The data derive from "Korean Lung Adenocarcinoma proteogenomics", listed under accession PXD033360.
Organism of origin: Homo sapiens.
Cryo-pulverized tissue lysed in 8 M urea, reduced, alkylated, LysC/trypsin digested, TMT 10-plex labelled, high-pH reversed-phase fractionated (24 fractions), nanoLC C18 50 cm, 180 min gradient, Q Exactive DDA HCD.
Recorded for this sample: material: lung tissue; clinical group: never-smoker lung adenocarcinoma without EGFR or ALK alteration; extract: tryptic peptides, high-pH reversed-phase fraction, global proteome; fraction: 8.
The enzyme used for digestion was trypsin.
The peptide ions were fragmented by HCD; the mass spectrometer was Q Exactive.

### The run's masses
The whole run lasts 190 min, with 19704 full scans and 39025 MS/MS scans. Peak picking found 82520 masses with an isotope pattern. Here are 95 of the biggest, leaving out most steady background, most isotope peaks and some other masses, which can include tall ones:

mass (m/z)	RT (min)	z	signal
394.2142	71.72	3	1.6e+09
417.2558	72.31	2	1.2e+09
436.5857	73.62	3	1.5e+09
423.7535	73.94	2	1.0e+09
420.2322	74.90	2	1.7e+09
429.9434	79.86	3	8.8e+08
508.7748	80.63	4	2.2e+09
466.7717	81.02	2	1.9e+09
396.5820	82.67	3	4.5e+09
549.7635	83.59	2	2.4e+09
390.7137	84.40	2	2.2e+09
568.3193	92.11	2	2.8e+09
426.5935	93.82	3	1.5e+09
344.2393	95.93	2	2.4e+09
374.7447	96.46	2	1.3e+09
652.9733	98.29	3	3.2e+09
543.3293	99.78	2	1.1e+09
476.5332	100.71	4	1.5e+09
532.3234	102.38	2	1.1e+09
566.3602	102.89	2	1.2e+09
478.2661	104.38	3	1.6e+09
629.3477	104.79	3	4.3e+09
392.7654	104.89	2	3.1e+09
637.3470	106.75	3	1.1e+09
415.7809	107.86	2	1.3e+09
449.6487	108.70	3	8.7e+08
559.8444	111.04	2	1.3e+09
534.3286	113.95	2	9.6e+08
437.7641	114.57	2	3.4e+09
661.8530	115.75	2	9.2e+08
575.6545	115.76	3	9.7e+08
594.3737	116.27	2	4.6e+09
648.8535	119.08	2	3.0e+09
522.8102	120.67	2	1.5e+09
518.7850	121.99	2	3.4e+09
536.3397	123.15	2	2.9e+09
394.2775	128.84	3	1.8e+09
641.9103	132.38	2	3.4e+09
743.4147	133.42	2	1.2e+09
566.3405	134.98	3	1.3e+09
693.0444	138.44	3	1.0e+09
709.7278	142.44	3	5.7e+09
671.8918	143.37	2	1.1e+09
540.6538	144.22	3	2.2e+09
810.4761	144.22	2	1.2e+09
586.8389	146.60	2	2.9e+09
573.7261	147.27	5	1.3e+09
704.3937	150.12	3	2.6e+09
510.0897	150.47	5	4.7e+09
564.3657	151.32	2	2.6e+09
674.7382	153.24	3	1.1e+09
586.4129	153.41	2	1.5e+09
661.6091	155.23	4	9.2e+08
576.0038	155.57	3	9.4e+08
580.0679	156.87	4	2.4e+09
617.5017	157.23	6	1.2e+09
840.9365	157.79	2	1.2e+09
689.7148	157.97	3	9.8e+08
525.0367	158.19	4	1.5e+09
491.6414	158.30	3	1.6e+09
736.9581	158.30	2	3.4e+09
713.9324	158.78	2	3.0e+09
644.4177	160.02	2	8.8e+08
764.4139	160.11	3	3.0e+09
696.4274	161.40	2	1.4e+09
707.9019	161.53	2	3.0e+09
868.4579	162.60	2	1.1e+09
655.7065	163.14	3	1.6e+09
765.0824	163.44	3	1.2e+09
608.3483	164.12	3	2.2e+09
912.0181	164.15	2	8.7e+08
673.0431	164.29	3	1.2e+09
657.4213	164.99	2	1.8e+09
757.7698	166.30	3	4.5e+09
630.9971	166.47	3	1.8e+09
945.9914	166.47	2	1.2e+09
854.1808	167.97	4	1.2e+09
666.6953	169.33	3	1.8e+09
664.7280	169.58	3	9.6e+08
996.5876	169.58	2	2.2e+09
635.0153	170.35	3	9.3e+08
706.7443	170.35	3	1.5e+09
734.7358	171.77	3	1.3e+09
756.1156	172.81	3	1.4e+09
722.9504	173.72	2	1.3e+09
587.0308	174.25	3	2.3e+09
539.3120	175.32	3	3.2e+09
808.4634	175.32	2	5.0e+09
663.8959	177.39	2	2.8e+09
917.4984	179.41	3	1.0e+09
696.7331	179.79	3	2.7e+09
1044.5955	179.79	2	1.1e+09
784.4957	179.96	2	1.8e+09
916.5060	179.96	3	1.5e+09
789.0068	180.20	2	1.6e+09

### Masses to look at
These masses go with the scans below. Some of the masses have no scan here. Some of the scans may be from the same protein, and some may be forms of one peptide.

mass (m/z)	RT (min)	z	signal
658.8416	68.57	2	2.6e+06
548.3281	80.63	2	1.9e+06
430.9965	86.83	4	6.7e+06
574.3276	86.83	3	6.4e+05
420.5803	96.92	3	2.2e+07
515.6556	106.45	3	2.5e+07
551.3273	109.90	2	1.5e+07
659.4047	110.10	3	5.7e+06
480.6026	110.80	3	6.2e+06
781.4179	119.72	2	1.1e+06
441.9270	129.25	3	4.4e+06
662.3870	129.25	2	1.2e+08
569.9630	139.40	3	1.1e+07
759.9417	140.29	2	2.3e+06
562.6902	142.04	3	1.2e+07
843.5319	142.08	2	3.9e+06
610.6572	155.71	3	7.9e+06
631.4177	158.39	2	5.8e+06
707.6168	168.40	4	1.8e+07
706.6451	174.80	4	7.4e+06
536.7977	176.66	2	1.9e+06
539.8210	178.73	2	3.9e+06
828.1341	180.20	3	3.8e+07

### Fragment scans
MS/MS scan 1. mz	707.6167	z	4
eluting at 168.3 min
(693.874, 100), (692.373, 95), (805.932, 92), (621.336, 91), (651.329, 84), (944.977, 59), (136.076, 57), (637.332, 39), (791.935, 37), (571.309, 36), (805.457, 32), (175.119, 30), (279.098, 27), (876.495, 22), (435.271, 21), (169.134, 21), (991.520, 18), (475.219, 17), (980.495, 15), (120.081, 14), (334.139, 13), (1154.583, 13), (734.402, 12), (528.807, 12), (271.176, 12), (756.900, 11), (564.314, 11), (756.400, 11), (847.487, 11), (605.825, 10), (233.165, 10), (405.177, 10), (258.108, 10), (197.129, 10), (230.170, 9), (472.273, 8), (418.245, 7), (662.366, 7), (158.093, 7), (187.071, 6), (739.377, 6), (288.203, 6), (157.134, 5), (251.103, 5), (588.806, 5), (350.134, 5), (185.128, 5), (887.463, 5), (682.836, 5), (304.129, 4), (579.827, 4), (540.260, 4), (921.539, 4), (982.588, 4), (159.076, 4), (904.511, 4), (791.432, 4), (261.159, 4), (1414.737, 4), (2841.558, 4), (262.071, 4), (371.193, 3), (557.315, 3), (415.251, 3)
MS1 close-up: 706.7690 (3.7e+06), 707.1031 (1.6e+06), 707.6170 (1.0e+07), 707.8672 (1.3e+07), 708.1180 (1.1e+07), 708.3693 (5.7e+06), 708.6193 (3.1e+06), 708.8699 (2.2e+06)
First choice: none found

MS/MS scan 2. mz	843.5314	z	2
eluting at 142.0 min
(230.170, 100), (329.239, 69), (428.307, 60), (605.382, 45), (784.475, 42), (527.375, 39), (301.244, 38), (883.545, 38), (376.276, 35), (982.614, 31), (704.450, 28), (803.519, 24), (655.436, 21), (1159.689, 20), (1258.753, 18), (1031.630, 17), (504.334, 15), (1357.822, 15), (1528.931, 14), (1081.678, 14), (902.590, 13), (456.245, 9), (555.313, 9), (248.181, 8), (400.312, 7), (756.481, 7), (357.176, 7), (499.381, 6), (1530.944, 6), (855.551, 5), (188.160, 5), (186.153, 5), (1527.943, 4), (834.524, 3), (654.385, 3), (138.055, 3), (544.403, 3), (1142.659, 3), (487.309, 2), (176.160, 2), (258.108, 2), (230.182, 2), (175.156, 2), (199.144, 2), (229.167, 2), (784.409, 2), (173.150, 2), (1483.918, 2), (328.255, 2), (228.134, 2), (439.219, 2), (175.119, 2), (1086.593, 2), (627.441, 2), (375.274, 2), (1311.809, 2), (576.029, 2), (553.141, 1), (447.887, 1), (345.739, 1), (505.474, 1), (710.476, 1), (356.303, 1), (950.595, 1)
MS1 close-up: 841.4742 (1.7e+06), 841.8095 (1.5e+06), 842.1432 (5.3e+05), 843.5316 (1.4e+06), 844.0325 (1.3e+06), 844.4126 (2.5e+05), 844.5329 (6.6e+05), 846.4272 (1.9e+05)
First choice: (+229.16)-VVVQEVVVTQK(+229.16)
Probability: 0.99
Ion assignments: y1 +K(+229.16) 376.276; y2 +Q 504.334; y3 +T 605.382; y4 +V 704.450; y5 +V 803.519; y6 +V 902.590; y7 +E 1031.630; y8 +Q 1159.689; y9 +V 1258.753; y10 +V 1357.822; b1 +(+229.16)-V 329.239; b2 +V 428.307; b3 +V 527.375; b4 +Q 655.436; b5 +E 784.475; b6 +V 883.545; b7 +V 982.614; b8 +V 1081.678; y2-NH3 487.309; y8-NH3 1142.659; a1 301.244; a2 400.312; a3 499.381; a4 627.441; a5 756.481; a6 855.551; parent-H2O²⁺ 834.524; int(VV) 199.144; int(VQ) 228.134; int(QE) 258.108; int(VQE) 357.176; int(VVQE) 456.245; intact tag 230.170

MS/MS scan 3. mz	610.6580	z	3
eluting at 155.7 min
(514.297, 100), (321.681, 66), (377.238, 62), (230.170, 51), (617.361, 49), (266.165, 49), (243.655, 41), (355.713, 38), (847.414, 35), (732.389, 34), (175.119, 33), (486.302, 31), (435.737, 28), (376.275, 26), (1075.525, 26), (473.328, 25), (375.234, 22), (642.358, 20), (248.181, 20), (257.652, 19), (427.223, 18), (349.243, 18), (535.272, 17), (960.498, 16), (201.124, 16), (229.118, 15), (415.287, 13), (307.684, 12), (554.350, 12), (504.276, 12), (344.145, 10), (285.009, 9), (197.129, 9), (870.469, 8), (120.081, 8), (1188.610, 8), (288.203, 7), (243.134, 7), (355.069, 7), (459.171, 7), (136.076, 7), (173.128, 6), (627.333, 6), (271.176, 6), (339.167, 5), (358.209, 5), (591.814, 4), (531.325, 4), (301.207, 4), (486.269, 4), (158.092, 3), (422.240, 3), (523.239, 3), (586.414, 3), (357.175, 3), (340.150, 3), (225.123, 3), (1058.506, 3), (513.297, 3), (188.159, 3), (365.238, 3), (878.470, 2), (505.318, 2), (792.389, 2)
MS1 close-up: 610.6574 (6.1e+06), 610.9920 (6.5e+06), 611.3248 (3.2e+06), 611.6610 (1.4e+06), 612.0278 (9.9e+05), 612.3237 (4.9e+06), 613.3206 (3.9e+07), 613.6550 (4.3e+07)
First choice: (+229.16)-FHQLDIDDLQ(+0.98)SIR
Probability: 0.99
Ion assignments: y1 +R 175.119; y2 +I 288.203; y3 +S 375.234; y4 +Q(+0.98) 504.276; y5 +L 617.361; y6 +D 732.389; y7 +D 847.414; y8 +I 960.498; y9 +D 1075.525; y10 +L 1188.610; b1 +(+229.16)-F 377.238; b2 +H 514.297; b2²⁺ 257.652; b3 +Q 642.358; b3²⁺ 321.681; b5 +LD 870.469; b5²⁺ 435.737; y1-NH3 158.092; y2-NH3 271.176; y3-NH3 358.209; y4-H2O 486.269; y9-NH3 1058.506; b5-NH3²⁺ 427.223; a1 349.243; a2 486.302; int(SI-CO) 173.128; int(SI) 201.124; int(LD) 229.118; int(LQ(+0.98)) 243.134; int(DID) 344.145; int(QLD) 357.175; int(DIDD) 459.171; F immonium 120.081; intact tag 230.170

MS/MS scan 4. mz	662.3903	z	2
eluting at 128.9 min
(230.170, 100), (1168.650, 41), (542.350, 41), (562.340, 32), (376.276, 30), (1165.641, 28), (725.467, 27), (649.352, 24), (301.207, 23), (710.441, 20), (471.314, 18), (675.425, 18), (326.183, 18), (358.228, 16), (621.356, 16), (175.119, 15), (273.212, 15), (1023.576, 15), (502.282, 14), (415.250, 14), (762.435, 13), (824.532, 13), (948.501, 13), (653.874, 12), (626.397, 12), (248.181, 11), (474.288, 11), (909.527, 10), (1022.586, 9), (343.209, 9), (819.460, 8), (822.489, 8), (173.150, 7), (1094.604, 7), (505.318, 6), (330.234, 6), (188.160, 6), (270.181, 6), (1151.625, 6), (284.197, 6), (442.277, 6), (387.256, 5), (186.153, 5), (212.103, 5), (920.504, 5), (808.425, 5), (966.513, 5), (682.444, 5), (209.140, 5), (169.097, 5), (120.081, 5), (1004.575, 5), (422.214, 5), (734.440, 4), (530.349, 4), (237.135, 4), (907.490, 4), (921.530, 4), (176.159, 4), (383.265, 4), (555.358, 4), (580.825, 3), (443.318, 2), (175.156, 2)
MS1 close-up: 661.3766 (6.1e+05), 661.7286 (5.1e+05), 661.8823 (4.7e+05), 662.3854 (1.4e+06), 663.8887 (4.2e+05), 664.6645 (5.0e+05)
First choice: (+229.16)-ANSFLGEK(+229.16)
Probability: 0.99
Ion assignments: y1 +K(+229.16) 376.276; y2 +E 505.318; y3 +G 562.340; y4 +L 675.425; y5 +F 822.489; y6 +S 909.527; y7 +N 1023.576; b1 +(+229.16)-A 301.207; b2 +N 415.250; b3 +S 502.282; b4 +F 649.352; b5 +L 762.435; b6 +G 819.460; b7 +E 948.501; a1 273.212; a2 387.256; a3 474.288; a4 621.356; a5 734.440; a7 920.504; parent-NH3²⁺ 653.874; F immonium 120.081; intact tag 230.170

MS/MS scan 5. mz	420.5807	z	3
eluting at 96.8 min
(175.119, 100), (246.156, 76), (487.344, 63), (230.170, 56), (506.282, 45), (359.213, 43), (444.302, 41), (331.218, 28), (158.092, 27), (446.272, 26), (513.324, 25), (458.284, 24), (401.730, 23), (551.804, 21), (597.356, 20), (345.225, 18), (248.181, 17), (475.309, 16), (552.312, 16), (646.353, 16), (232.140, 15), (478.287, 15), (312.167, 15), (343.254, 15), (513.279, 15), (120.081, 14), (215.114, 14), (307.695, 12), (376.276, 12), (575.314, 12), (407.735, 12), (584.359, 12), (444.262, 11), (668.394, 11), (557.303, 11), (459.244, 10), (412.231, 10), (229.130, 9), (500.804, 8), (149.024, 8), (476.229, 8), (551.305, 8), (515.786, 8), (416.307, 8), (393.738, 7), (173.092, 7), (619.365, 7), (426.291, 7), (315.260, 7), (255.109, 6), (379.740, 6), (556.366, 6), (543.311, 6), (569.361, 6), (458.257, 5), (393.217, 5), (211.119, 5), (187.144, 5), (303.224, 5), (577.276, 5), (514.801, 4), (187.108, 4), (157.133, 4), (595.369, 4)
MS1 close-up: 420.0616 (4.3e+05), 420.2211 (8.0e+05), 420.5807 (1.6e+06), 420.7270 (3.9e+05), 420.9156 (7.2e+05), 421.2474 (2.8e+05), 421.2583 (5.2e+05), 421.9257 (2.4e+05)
First choice: (+229.16)-IDRAETLGR
Probability: 0.99
Ion assignments: y1 +R 175.119; y2 +G 232.140; y3 +L 345.225; y4 +T 446.272; y5 +E 575.314; y6 +A 646.353; y7²⁺ +R 401.730; y8²⁺ +D 459.244; b1 +(+229.16)-I 343.254; b2 +D 458.284; b3²⁺ +R 307.695; b5²⁺ +AE 407.735; b6²⁺ +T 458.257; b7²⁺ +L 514.801; b8²⁺ +G 543.311; y1-NH3 158.092; y2-NH3 215.114; y5-H2O 557.303; y7-NH3²⁺ 393.217; b3-NH3 597.356; b4-NH3 668.394; a1 315.260; intact tag 230.170

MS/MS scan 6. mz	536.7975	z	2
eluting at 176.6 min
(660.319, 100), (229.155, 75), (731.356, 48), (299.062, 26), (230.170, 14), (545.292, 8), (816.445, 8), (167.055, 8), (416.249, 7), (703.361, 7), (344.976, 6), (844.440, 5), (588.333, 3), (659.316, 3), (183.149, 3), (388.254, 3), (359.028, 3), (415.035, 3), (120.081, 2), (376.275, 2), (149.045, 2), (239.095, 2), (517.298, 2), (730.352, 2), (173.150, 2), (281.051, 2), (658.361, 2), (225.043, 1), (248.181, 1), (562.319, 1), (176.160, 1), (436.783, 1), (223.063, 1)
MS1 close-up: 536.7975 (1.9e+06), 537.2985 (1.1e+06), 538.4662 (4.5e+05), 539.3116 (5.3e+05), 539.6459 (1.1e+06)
First choice: (+229.16)-WEDAIPL
Probability: 0.90
Ion assignments: y2 +PL 229.155; b1 +(+229.16)-W 416.249; b2 +E 545.292; b3 +D 660.319; b4 +A 731.356; b5 +I 844.440; a1 388.254; a2 517.298; a4 703.361; a5 816.445; intact tag 230.170

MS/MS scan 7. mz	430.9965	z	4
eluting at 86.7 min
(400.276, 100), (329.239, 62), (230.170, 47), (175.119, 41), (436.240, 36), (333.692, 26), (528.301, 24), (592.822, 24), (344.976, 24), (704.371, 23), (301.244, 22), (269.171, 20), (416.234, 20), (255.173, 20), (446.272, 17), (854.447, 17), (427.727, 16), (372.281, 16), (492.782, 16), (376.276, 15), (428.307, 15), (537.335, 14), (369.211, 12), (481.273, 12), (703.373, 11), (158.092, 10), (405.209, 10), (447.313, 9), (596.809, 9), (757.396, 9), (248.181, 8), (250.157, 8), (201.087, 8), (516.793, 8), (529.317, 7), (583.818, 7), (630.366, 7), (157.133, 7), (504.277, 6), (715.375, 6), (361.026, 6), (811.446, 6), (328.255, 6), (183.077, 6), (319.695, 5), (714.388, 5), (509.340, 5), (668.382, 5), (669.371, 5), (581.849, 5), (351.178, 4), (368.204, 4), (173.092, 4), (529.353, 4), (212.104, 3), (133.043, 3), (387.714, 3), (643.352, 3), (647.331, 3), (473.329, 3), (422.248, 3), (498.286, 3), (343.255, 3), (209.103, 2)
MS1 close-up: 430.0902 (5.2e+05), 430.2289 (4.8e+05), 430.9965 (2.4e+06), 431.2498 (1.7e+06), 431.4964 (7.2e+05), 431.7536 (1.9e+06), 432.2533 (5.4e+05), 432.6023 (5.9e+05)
First choice: (+229.16)-VVTC(+57.02)AHRYEK(+229.16)
Probability: 0.99
Ion assignments: y1 +K(+229.16) 376.276; y3 +YE 668.382; y5²⁺ +HR 481.273; y6²⁺ +A 516.793; y7²⁺ +C(+57.02) 596.809; y8²⁺ +T 647.331; b1 +(+229.16)-V 329.239; b2 +V 428.307; b3 +T 529.353; a1 301.244; C(cam) immonium 133.043; intact tag 230.170

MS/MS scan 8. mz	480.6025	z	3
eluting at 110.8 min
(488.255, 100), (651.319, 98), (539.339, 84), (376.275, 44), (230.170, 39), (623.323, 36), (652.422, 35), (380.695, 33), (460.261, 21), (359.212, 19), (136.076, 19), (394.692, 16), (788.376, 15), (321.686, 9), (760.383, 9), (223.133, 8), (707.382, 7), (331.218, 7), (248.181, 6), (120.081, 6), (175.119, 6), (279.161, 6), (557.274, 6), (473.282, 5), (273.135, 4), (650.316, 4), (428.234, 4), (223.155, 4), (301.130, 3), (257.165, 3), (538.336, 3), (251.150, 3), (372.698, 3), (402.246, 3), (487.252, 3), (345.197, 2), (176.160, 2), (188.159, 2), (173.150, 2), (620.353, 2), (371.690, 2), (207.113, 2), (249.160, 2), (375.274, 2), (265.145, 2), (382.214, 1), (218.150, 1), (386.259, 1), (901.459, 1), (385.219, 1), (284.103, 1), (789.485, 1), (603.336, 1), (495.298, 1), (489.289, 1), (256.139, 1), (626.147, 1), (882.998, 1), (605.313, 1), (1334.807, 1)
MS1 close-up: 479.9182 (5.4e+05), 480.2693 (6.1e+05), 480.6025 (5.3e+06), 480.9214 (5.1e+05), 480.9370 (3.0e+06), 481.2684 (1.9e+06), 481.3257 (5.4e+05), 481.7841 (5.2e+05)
First choice: (+229.16)-EEYHLYK(+229.16)
Probability: 0.99
Ion assignments: y1 +K(+229.16) 376.275; y2 +Y 539.339; y3 +L 652.422; y4 +H 789.485; b1 +(+229.16)-E 359.212; b2 +E 488.255; b3 +Y 651.319; b4 +H 788.376; b4²⁺ 394.692; b5 +L 901.459; a1 331.218; a2 460.261; a3 623.323; a4 760.383; int(HL-CO) 223.155; int(HL) 251.150; int(YH-CO) 273.135; int(YH) 301.130; Y immonium 136.076; intact tag 230.170

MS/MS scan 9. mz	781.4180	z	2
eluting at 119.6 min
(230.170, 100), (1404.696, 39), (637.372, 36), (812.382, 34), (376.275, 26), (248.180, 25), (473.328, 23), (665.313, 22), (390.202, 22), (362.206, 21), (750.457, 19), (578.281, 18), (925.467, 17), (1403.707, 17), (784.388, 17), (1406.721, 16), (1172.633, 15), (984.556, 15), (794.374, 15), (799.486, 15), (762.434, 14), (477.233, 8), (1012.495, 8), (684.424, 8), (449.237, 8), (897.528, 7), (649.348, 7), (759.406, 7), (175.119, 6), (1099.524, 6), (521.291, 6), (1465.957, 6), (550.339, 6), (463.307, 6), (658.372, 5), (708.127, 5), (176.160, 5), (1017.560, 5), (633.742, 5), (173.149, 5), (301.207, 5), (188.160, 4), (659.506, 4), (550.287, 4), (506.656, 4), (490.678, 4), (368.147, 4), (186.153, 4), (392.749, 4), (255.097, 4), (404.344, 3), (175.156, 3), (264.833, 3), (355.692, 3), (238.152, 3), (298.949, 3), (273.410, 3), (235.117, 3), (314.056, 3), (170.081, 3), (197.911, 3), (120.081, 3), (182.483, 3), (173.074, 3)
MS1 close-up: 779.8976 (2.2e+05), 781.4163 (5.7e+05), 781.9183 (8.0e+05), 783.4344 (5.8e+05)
First choice: (+229.16)-C(+57.02)STSFISSSK(+229.16)
Probability: 0.99
Ion assignments: y1 +K(+229.16) 376.275; y2 +S 463.307; y3 +S 550.339; y4 +S 637.372; y5 +I 750.457; y6 +F 897.528; y7 +S 984.556; y9 +ST 1172.633; b1 +(+229.16)-C(+57.02) 390.202; b2 +S 477.233; b3 +T 578.281; b4 +S 665.313; b5 +F 812.382; b6 +I 925.467; b7 +S 1012.495; b8 +S 1099.524; b5-H2O 794.374; a1 362.206; a2 449.237; a3 550.287; a5 784.388; F immonium 120.081; intact tag 230.170

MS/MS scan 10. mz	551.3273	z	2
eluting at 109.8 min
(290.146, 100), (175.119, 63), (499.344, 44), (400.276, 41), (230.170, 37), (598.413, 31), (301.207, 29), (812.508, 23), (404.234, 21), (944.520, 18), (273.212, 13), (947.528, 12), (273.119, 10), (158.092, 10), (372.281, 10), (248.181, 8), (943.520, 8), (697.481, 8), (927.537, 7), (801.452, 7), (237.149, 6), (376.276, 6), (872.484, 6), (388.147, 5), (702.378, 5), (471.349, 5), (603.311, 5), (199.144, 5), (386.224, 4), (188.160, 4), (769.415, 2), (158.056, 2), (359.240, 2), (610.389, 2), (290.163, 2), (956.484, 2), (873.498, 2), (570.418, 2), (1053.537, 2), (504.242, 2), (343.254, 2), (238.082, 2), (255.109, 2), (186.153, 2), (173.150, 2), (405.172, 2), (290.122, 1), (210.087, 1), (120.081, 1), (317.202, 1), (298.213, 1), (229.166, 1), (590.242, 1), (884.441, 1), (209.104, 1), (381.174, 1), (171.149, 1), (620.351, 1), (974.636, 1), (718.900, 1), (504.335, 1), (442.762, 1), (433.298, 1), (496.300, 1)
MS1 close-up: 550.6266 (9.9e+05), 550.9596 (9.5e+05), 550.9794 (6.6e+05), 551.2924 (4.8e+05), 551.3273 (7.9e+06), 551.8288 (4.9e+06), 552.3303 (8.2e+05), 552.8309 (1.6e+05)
First choice: (+229.16)-AVVVVDDR
Probability: 0.99
Ion assignments: y1 +R 175.119; y2 +D 290.146; y3 +D 405.172; y4 +V 504.242; y5 +V 603.311; y6 +V 702.378; y7 +V 801.452; b1 +(+229.16)-A 301.207; b2 +V 400.276; b3 +V 499.344; b4 +V 598.413; b5 +V 697.481; b6 +D 812.508; b7 +D 927.537; y1-NH3 158.092; y2-NH3 273.119; y3-NH3 388.147; a1 273.212; a2 372.281; a3 471.349; a4 570.418; int(VV-CO) 171.149; int(VV) 199.144; int(VVV) 298.213; intact tag 230.170

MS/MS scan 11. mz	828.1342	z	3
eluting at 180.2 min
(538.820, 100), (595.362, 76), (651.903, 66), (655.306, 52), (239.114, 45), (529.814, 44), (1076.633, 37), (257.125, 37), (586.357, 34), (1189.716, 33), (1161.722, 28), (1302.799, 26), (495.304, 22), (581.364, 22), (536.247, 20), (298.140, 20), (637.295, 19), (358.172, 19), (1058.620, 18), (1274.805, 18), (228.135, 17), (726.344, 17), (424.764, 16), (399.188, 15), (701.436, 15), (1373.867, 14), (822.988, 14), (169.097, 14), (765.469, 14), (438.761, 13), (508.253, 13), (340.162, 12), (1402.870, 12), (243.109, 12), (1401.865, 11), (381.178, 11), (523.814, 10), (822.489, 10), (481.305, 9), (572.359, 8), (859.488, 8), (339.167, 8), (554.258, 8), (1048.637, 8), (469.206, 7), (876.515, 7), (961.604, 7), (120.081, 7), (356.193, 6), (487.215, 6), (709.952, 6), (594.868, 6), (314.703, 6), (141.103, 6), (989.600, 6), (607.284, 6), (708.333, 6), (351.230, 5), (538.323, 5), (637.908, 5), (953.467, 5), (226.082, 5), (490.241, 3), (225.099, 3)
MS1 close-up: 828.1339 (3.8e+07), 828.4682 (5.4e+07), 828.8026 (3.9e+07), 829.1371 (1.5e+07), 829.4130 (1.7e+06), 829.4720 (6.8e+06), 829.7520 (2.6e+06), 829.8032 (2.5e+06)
First choice: (+229.16)-RLETFLSLLVQNLAPAETHT
Probability: 0.99
Ion assignments: y2 +HT 257.125; y3 +T 358.172; y4 +E 487.215; y6 +PA 655.306; y7 +A 726.344; y9 +NL 953.467; b3²⁺ +(+229.16)-RLE 314.703; b5 +TF 876.515; b5²⁺ 438.761; b6 +L 989.600; b6²⁺ 495.304; b7 +S 1076.633; b7²⁺ 538.820; b8 +L 1189.716; b8²⁺ 595.362; b9 +L 1302.799; b9²⁺ 651.903; b10 +V 1401.865; b10²⁺ 701.436; b11²⁺ +Q 765.469; b12²⁺ +N 822.489; y2-H2O 239.114; y3-H2O 340.162; y4-H2O 469.206; y6-H2O 637.295; y7-H2O 708.333; b5-NH3 859.488; b7-H2O 1058.620; b7-H2O²⁺ 529.814; b8-H2O²⁺ 586.357; a6 961.604; a7 1048.637; a8 1161.722; a9 1274.805; a10 1373.867; int(AP-CO) 141.103; int(AP) 169.097; int(VQ) 228.135; int(QN) 243.109; int(PAE) 298.140; int(QNL) 356.193; int(PAET) 399.188; int(PAETH) 536.247; F immonium 120.081; b12²⁺+i 822.988; b10+i 1402.870

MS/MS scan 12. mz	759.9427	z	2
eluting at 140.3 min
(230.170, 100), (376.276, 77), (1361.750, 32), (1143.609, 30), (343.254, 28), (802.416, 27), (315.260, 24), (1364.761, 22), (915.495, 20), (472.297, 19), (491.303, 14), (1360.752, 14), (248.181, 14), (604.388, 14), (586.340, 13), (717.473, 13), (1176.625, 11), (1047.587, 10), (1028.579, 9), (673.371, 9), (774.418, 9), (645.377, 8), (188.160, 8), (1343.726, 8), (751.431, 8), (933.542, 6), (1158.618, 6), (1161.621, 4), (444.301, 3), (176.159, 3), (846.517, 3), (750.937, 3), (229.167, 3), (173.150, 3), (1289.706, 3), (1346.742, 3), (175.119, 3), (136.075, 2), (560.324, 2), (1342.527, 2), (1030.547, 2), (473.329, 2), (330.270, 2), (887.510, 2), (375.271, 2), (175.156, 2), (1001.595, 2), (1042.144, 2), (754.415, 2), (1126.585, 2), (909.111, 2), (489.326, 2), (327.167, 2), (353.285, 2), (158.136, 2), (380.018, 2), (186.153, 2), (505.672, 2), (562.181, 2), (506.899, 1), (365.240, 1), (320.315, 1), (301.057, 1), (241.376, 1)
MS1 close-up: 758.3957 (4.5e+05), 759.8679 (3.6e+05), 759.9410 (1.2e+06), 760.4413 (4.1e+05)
First choice: (+229.16)-IENSELLDK(+229.16)
Probability: 0.99
Ion assignments: y1 +K(+229.16) 376.276; y2 +D 491.303; y3 +L 604.388; y4 +L 717.473; y5 +E 846.517; y6 +S 933.542; y7 +N 1047.587; y8 +E 1176.625; b1 +(+229.16)-I 343.254; b2 +E 472.297; b3 +N 586.340; b4 +S 673.371; b5 +E 802.416; b6 +L 915.495; b7 +L 1028.579; b8 +D 1143.609; y8-H2O 1158.618; b8-NH3 1126.585; a1 315.260; a2 444.301; a4 645.377; a5 774.418; parent-H2O²⁺ 750.937; parent-NH3²⁺ 751.431; intact tag 230.170

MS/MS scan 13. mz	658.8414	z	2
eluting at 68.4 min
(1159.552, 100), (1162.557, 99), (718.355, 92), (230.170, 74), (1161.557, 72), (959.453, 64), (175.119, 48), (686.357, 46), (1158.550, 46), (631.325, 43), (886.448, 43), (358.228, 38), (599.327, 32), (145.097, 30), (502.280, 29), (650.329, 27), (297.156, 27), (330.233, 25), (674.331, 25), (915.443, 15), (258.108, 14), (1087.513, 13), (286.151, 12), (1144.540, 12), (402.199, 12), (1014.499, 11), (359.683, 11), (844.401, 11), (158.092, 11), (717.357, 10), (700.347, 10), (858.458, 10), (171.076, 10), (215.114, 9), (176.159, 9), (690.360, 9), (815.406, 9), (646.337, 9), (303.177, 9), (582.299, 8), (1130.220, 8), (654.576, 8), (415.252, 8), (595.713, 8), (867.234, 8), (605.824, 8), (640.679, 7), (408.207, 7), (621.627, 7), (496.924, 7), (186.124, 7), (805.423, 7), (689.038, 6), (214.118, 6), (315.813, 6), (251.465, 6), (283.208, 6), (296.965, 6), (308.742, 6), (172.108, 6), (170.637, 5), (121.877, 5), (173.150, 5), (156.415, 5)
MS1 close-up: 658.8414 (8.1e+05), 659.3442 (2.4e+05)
First choice: (+229.16)-QGSESPAQAGR
Probability: 0.99
Ion assignments: y1 +R 175.119; y3 +AG 303.177; y6 +PAQ 599.327; y7 +S 686.357; y8²⁺ +E 408.207; y10 +GS 959.453; b1 +(+229.16)-Q 358.228; b2 +G 415.252; b3 +S 502.280; b4 +E 631.325; b5 +S 718.355; b6 +P 815.406; b7 +A 886.448; b8 +Q 1014.499; y1-NH3 158.092; y2-NH3 215.114; y3-NH3 286.151; y6-NH3 582.299; b5-H2O 700.347; a1 330.233; a5 690.360; parent-NH3²⁺ 650.329; int(PAQ) 297.156; intact tag 230.170

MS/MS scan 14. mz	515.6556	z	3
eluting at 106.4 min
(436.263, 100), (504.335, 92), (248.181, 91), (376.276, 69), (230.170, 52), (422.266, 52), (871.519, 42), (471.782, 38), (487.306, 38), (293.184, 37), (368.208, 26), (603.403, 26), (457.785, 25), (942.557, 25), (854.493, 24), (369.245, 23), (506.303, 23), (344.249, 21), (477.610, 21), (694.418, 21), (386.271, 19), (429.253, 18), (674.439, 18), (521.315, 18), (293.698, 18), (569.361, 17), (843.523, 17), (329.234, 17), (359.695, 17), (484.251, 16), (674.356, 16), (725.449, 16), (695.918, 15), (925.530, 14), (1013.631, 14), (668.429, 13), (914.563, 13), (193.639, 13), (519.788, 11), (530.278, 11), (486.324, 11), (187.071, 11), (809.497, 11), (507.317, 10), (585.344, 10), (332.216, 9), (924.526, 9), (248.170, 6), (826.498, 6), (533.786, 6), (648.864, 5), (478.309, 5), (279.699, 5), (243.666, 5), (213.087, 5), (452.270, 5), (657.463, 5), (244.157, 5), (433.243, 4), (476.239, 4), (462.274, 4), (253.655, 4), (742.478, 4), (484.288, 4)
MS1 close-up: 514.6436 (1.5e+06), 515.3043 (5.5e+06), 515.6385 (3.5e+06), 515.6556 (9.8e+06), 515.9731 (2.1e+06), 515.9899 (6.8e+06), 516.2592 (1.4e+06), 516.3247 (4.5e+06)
First choice: (+229.16)-RLSVGEAVQK(+229.16)
Probability: 0.99
Ion assignments: y1 +K(+229.16) 376.276; y2 +Q 504.335; y3 +V 603.403; y4 +A 674.439; b1 +(+229.16)-R 386.271; b1²⁺ 193.639; b3²⁺ +LS 293.698; b5 +VG 742.478; b6 +E 871.519; b6²⁺ 436.263; b7 +A 942.557; b7²⁺ 471.782; b8²⁺ +V 521.315; b9²⁺ +Q 585.344; y2-H2O 486.324; y2-NH3 487.306; y2-NH3²⁺ 244.157; b3-NH3 569.361; b4-NH3 668.429; b5-NH3 725.449; b6-NH3 854.493; b7-NH3 925.530; a6 843.523; a7 914.563; int(GE) 187.071; intact tag 230.170

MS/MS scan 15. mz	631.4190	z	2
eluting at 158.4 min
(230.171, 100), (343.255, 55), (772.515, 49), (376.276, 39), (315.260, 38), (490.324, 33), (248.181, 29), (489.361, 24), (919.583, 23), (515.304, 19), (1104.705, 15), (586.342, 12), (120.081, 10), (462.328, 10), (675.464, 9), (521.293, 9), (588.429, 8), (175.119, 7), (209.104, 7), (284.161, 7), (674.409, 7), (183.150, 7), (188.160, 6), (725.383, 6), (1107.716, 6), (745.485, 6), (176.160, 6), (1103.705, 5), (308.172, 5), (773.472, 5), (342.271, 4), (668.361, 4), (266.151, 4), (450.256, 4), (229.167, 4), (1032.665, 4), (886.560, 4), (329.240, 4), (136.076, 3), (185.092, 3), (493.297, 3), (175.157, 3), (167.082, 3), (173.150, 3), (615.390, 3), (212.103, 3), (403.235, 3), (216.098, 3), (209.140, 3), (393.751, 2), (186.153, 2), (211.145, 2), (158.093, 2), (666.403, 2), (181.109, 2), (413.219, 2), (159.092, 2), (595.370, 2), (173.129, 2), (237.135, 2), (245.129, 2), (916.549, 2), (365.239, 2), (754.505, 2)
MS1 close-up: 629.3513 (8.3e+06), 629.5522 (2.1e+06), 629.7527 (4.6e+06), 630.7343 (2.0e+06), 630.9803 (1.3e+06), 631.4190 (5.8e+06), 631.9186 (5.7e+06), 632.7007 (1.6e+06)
First choice: (+229.16)-IFPSVIK(+229.16)
Probability: 0.99
Ion assignments: y1 +K(+229.16) 376.276; y2 +I 489.361; y3 +V 588.429; y4 +S 675.464; y5 +P 772.515; y6 +F 919.583; b1 +(+229.16)-I 343.255; b2 +F 490.324; b4 +PS 674.409; b5 +V 773.472; b6 +I 886.560; y5-H2O 754.505; a1 315.260; a2 462.328; a5 745.485; int(PS-H2O) 167.082; int(PS) 185.092; int(FP) 245.129; int(PSV-H2O) 266.151; int(PSV) 284.161; F immonium 120.081; intact tag 230.171

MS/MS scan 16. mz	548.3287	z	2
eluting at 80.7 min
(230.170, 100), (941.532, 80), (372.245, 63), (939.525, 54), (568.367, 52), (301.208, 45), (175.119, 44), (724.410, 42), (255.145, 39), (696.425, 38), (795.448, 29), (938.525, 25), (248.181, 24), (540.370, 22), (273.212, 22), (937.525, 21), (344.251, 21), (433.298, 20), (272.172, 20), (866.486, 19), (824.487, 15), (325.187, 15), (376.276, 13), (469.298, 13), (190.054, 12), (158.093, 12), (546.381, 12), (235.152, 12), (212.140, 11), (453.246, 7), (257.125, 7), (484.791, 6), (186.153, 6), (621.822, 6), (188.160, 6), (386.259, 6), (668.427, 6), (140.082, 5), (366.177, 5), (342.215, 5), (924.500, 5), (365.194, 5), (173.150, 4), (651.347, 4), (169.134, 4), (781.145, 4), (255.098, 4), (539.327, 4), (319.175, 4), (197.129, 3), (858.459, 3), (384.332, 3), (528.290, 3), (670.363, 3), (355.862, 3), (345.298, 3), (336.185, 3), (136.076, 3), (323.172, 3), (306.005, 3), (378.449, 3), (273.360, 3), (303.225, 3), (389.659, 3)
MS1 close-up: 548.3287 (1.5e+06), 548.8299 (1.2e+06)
First choice: (+229.16)-AAPVQQPR
Probability: 0.99
Ion assignments: y1 +R 175.119; y2 +P 272.172; y4 +QQ 528.290; y6 +PV 724.410; y7 +A 795.448; b1 +(+229.16)-A 301.208; b2 +A 372.245; b3 +P 469.298; b4 +V 568.367; b5 +Q 696.425; b6 +Q 824.487; y1-NH3 158.093; y2-NH3 255.145; a1 273.212; a2 344.251; a4 540.370; a5 668.427; parent-H2O²⁺ 539.327; int(PV-CO) 169.134; int(PV) 197.129; int(QQ) 257.125; int(PVQ) 325.187; int(PVQQ) 453.246; intact tag 230.170

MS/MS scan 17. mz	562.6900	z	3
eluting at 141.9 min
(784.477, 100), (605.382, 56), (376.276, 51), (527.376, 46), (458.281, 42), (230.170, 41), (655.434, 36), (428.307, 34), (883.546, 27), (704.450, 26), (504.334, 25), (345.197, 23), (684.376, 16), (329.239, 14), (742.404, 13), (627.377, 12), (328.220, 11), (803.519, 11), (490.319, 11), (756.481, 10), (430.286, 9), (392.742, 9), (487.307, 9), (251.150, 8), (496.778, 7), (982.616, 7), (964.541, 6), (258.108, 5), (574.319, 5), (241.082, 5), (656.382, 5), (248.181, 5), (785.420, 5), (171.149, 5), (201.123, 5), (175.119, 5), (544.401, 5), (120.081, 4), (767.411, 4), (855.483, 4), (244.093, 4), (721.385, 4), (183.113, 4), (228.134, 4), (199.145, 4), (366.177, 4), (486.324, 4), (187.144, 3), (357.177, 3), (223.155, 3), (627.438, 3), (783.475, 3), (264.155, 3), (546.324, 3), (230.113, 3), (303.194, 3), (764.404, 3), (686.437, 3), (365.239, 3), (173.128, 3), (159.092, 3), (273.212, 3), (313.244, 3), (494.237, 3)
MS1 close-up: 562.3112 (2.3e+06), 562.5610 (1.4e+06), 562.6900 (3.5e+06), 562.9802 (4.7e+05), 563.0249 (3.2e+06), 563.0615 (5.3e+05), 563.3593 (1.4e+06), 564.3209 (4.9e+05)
The same neutral mass as scan 2, in a different charge state and at about the same time. Shared peaks include that scan's b5, b6, b7, y1, y2, y3, y4 and y5.
First choice: (+229.16)-VVVQEVVVTQK(+229.16)
Probability: 0.99
Ion assignments: y1 +K(+229.16) 376.276; y2 +Q 504.334; y3 +T 605.382; y3²⁺ 303.194; y4 +V 704.450; y5 +V 803.519; b1 +(+229.16)-V 329.239; b2 +V 428.307; b3 +V 527.376; b4 +Q 655.434; b5 +E 784.477; b6 +V 883.546; b7 +V 982.616; y2-H2O 486.324; y2-NH3 487.307; y4-H2O 686.437; a4 627.438; a5 756.481; int(VV-CO) 171.149; int(VT-CO) 173.128; int(VT-H2O) 183.113; int(VV) 199.145; int(VT) 201.123; int(VQ) 228.134; int(TQ) 230.113; int(QE) 258.108; int(VQE) 357.177; intact tag 230.170

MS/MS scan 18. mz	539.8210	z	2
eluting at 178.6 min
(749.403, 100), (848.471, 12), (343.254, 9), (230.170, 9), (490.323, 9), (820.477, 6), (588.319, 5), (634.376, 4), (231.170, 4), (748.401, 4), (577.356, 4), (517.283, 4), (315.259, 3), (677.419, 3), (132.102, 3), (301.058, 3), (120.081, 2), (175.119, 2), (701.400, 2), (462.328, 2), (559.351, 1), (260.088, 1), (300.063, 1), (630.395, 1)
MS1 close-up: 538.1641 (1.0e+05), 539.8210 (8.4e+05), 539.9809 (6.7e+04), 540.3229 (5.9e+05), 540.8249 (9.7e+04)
First choice: (+229.16)-LFSGDVVL
Probability: 0.99
Ion assignments: y1 +L 132.102; y2 +V 231.170; b1 +(+229.16)-L 343.254; b2 +F 490.323; b3 +S 577.356; b4 +G 634.376; b5 +D 749.403; b6 +V 848.471; a1 315.259; a2 462.328; a6 820.477; int(SGD) 260.088; F immonium 120.081; intact tag 230.170

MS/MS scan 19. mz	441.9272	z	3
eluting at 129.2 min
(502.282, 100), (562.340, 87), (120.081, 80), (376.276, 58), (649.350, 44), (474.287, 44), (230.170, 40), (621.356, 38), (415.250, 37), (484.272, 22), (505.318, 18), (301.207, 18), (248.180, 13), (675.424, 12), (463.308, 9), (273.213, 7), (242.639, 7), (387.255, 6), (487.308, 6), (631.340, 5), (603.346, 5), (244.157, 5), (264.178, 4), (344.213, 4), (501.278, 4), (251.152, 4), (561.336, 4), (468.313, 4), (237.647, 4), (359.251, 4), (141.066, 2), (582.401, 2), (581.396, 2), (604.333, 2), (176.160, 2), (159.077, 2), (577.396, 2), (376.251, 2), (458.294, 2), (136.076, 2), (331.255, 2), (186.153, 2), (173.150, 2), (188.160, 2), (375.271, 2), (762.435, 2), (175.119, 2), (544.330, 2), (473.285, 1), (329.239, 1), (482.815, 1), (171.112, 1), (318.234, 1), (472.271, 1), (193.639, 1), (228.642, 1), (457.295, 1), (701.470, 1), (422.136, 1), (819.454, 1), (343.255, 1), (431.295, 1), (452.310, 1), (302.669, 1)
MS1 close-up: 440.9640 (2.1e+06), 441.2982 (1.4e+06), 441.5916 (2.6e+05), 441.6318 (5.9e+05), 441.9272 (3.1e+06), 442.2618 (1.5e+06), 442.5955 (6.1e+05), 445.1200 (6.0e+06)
Same neutral mass as scan 4, in a different charge state and at about the same time. Shared peaks include that scan's b3, b4, b5, b6, y1, y2, y3 and y4.
First choice: (+229.16)-ANSFLGEK(+229.16)
Probability: 0.99
Ion assignments: y1 +K(+229.16) 376.276; y2 +E 505.318; y3 +G 562.340; y4 +L 675.424; b1 +(+229.16)-A 301.207; b2 +N 415.250; b3 +S 502.282; b4 +F 649.350; b5 +L 762.435; b6 +G 819.454; y1-NH3 359.251; y2-H2O 487.308; y2-H2O²⁺ 244.157; y3-H2O 544.330; b3-H2O 484.272; b4-H2O 631.340; a1 273.213; a2 387.255; a3 474.287; a4 621.356; int(LG) 171.112; F immonium 120.081; intact tag 230.170

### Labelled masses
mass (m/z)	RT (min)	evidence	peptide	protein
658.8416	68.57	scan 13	(+229.16)-QGSESPAQAGR	EVPL
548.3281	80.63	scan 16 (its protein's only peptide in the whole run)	(+229.16)-AAPVQQPR	CCNA2 (rests on one peptide)
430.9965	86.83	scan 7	(+229.16)-VVTC(+57.02)AHRYEK(+229.16)	ITGA6
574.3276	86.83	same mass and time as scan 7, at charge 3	(+229.16)-VVTC(+57.02)AHRYEK(+229.16)	ITGA6
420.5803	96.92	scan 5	(+229.16)-IDRAETLGR	EVPL
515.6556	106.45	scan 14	(+229.16)-RLSVGEAVQK(+229.16)	EVPL
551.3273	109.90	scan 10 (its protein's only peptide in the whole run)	(+229.16)-AVVVVDDR	PSPC1 (rests on one peptide)
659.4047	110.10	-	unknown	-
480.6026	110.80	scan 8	(+229.16)-EEYHLYK(+229.16)	EVPL
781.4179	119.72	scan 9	(+229.16)-C(+57.02)STSFISSSK(+229.16)	UBR1
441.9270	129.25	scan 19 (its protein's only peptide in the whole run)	(+229.16)-ANSFLGEK(+229.16)	C4A (rests on one peptide)
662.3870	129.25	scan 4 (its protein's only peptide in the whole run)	(+229.16)-ANSFLGEK(+229.16)	C4A (rests on one peptide)
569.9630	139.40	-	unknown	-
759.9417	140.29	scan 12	(+229.16)-IENSELLDK(+229.16)	ZC3HAV1
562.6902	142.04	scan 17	(+229.16)-VVVQEVVVTQK(+229.16)	EVPL
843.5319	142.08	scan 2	(+229.16)-VVVQEVVVTQK(+229.16)	EVPL
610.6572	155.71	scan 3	(+229.16)-FHQLDIDDLQ(+0.98)SIR	CBR1 (or a close relative)
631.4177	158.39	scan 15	(+229.16)-IFPSVIK(+229.16)	UBR1
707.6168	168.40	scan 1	unknown	-
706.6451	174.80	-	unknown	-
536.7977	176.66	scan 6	(+229.16)-WEDAIPL	LTA4H
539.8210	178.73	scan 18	(+229.16)-LFSGDVVL	CBR1
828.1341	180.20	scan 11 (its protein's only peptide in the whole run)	(+229.16)-RLETFLSLLVQNLAPAETHT	INPP1 (rests on one peptide)

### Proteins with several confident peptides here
- Scans 2, 5, 8, 13, 14 and 17: 5 peptides of Envoplakin (EVPL, Q92817). These scans cover residues 902-912, 1370-1380, 1564-1572, 1761-1767 and 1914-1923 of its 2033 residues.
- Scans 3 and 18: 2 peptides of Carbonyl reductase [NADPH] 1 (CBR1, P16152). These scans cover residues 28-35 and 59-71 of its 277 residues. 1 of the peptides could also come from a close relative.
- Scans 9 and 15: 2 peptides of E3 ubiquitin-protein ligase UBR1 (UBR1, Q8IWV7). These scans cover residues 193-199 and 574-583 of its 1749 residues.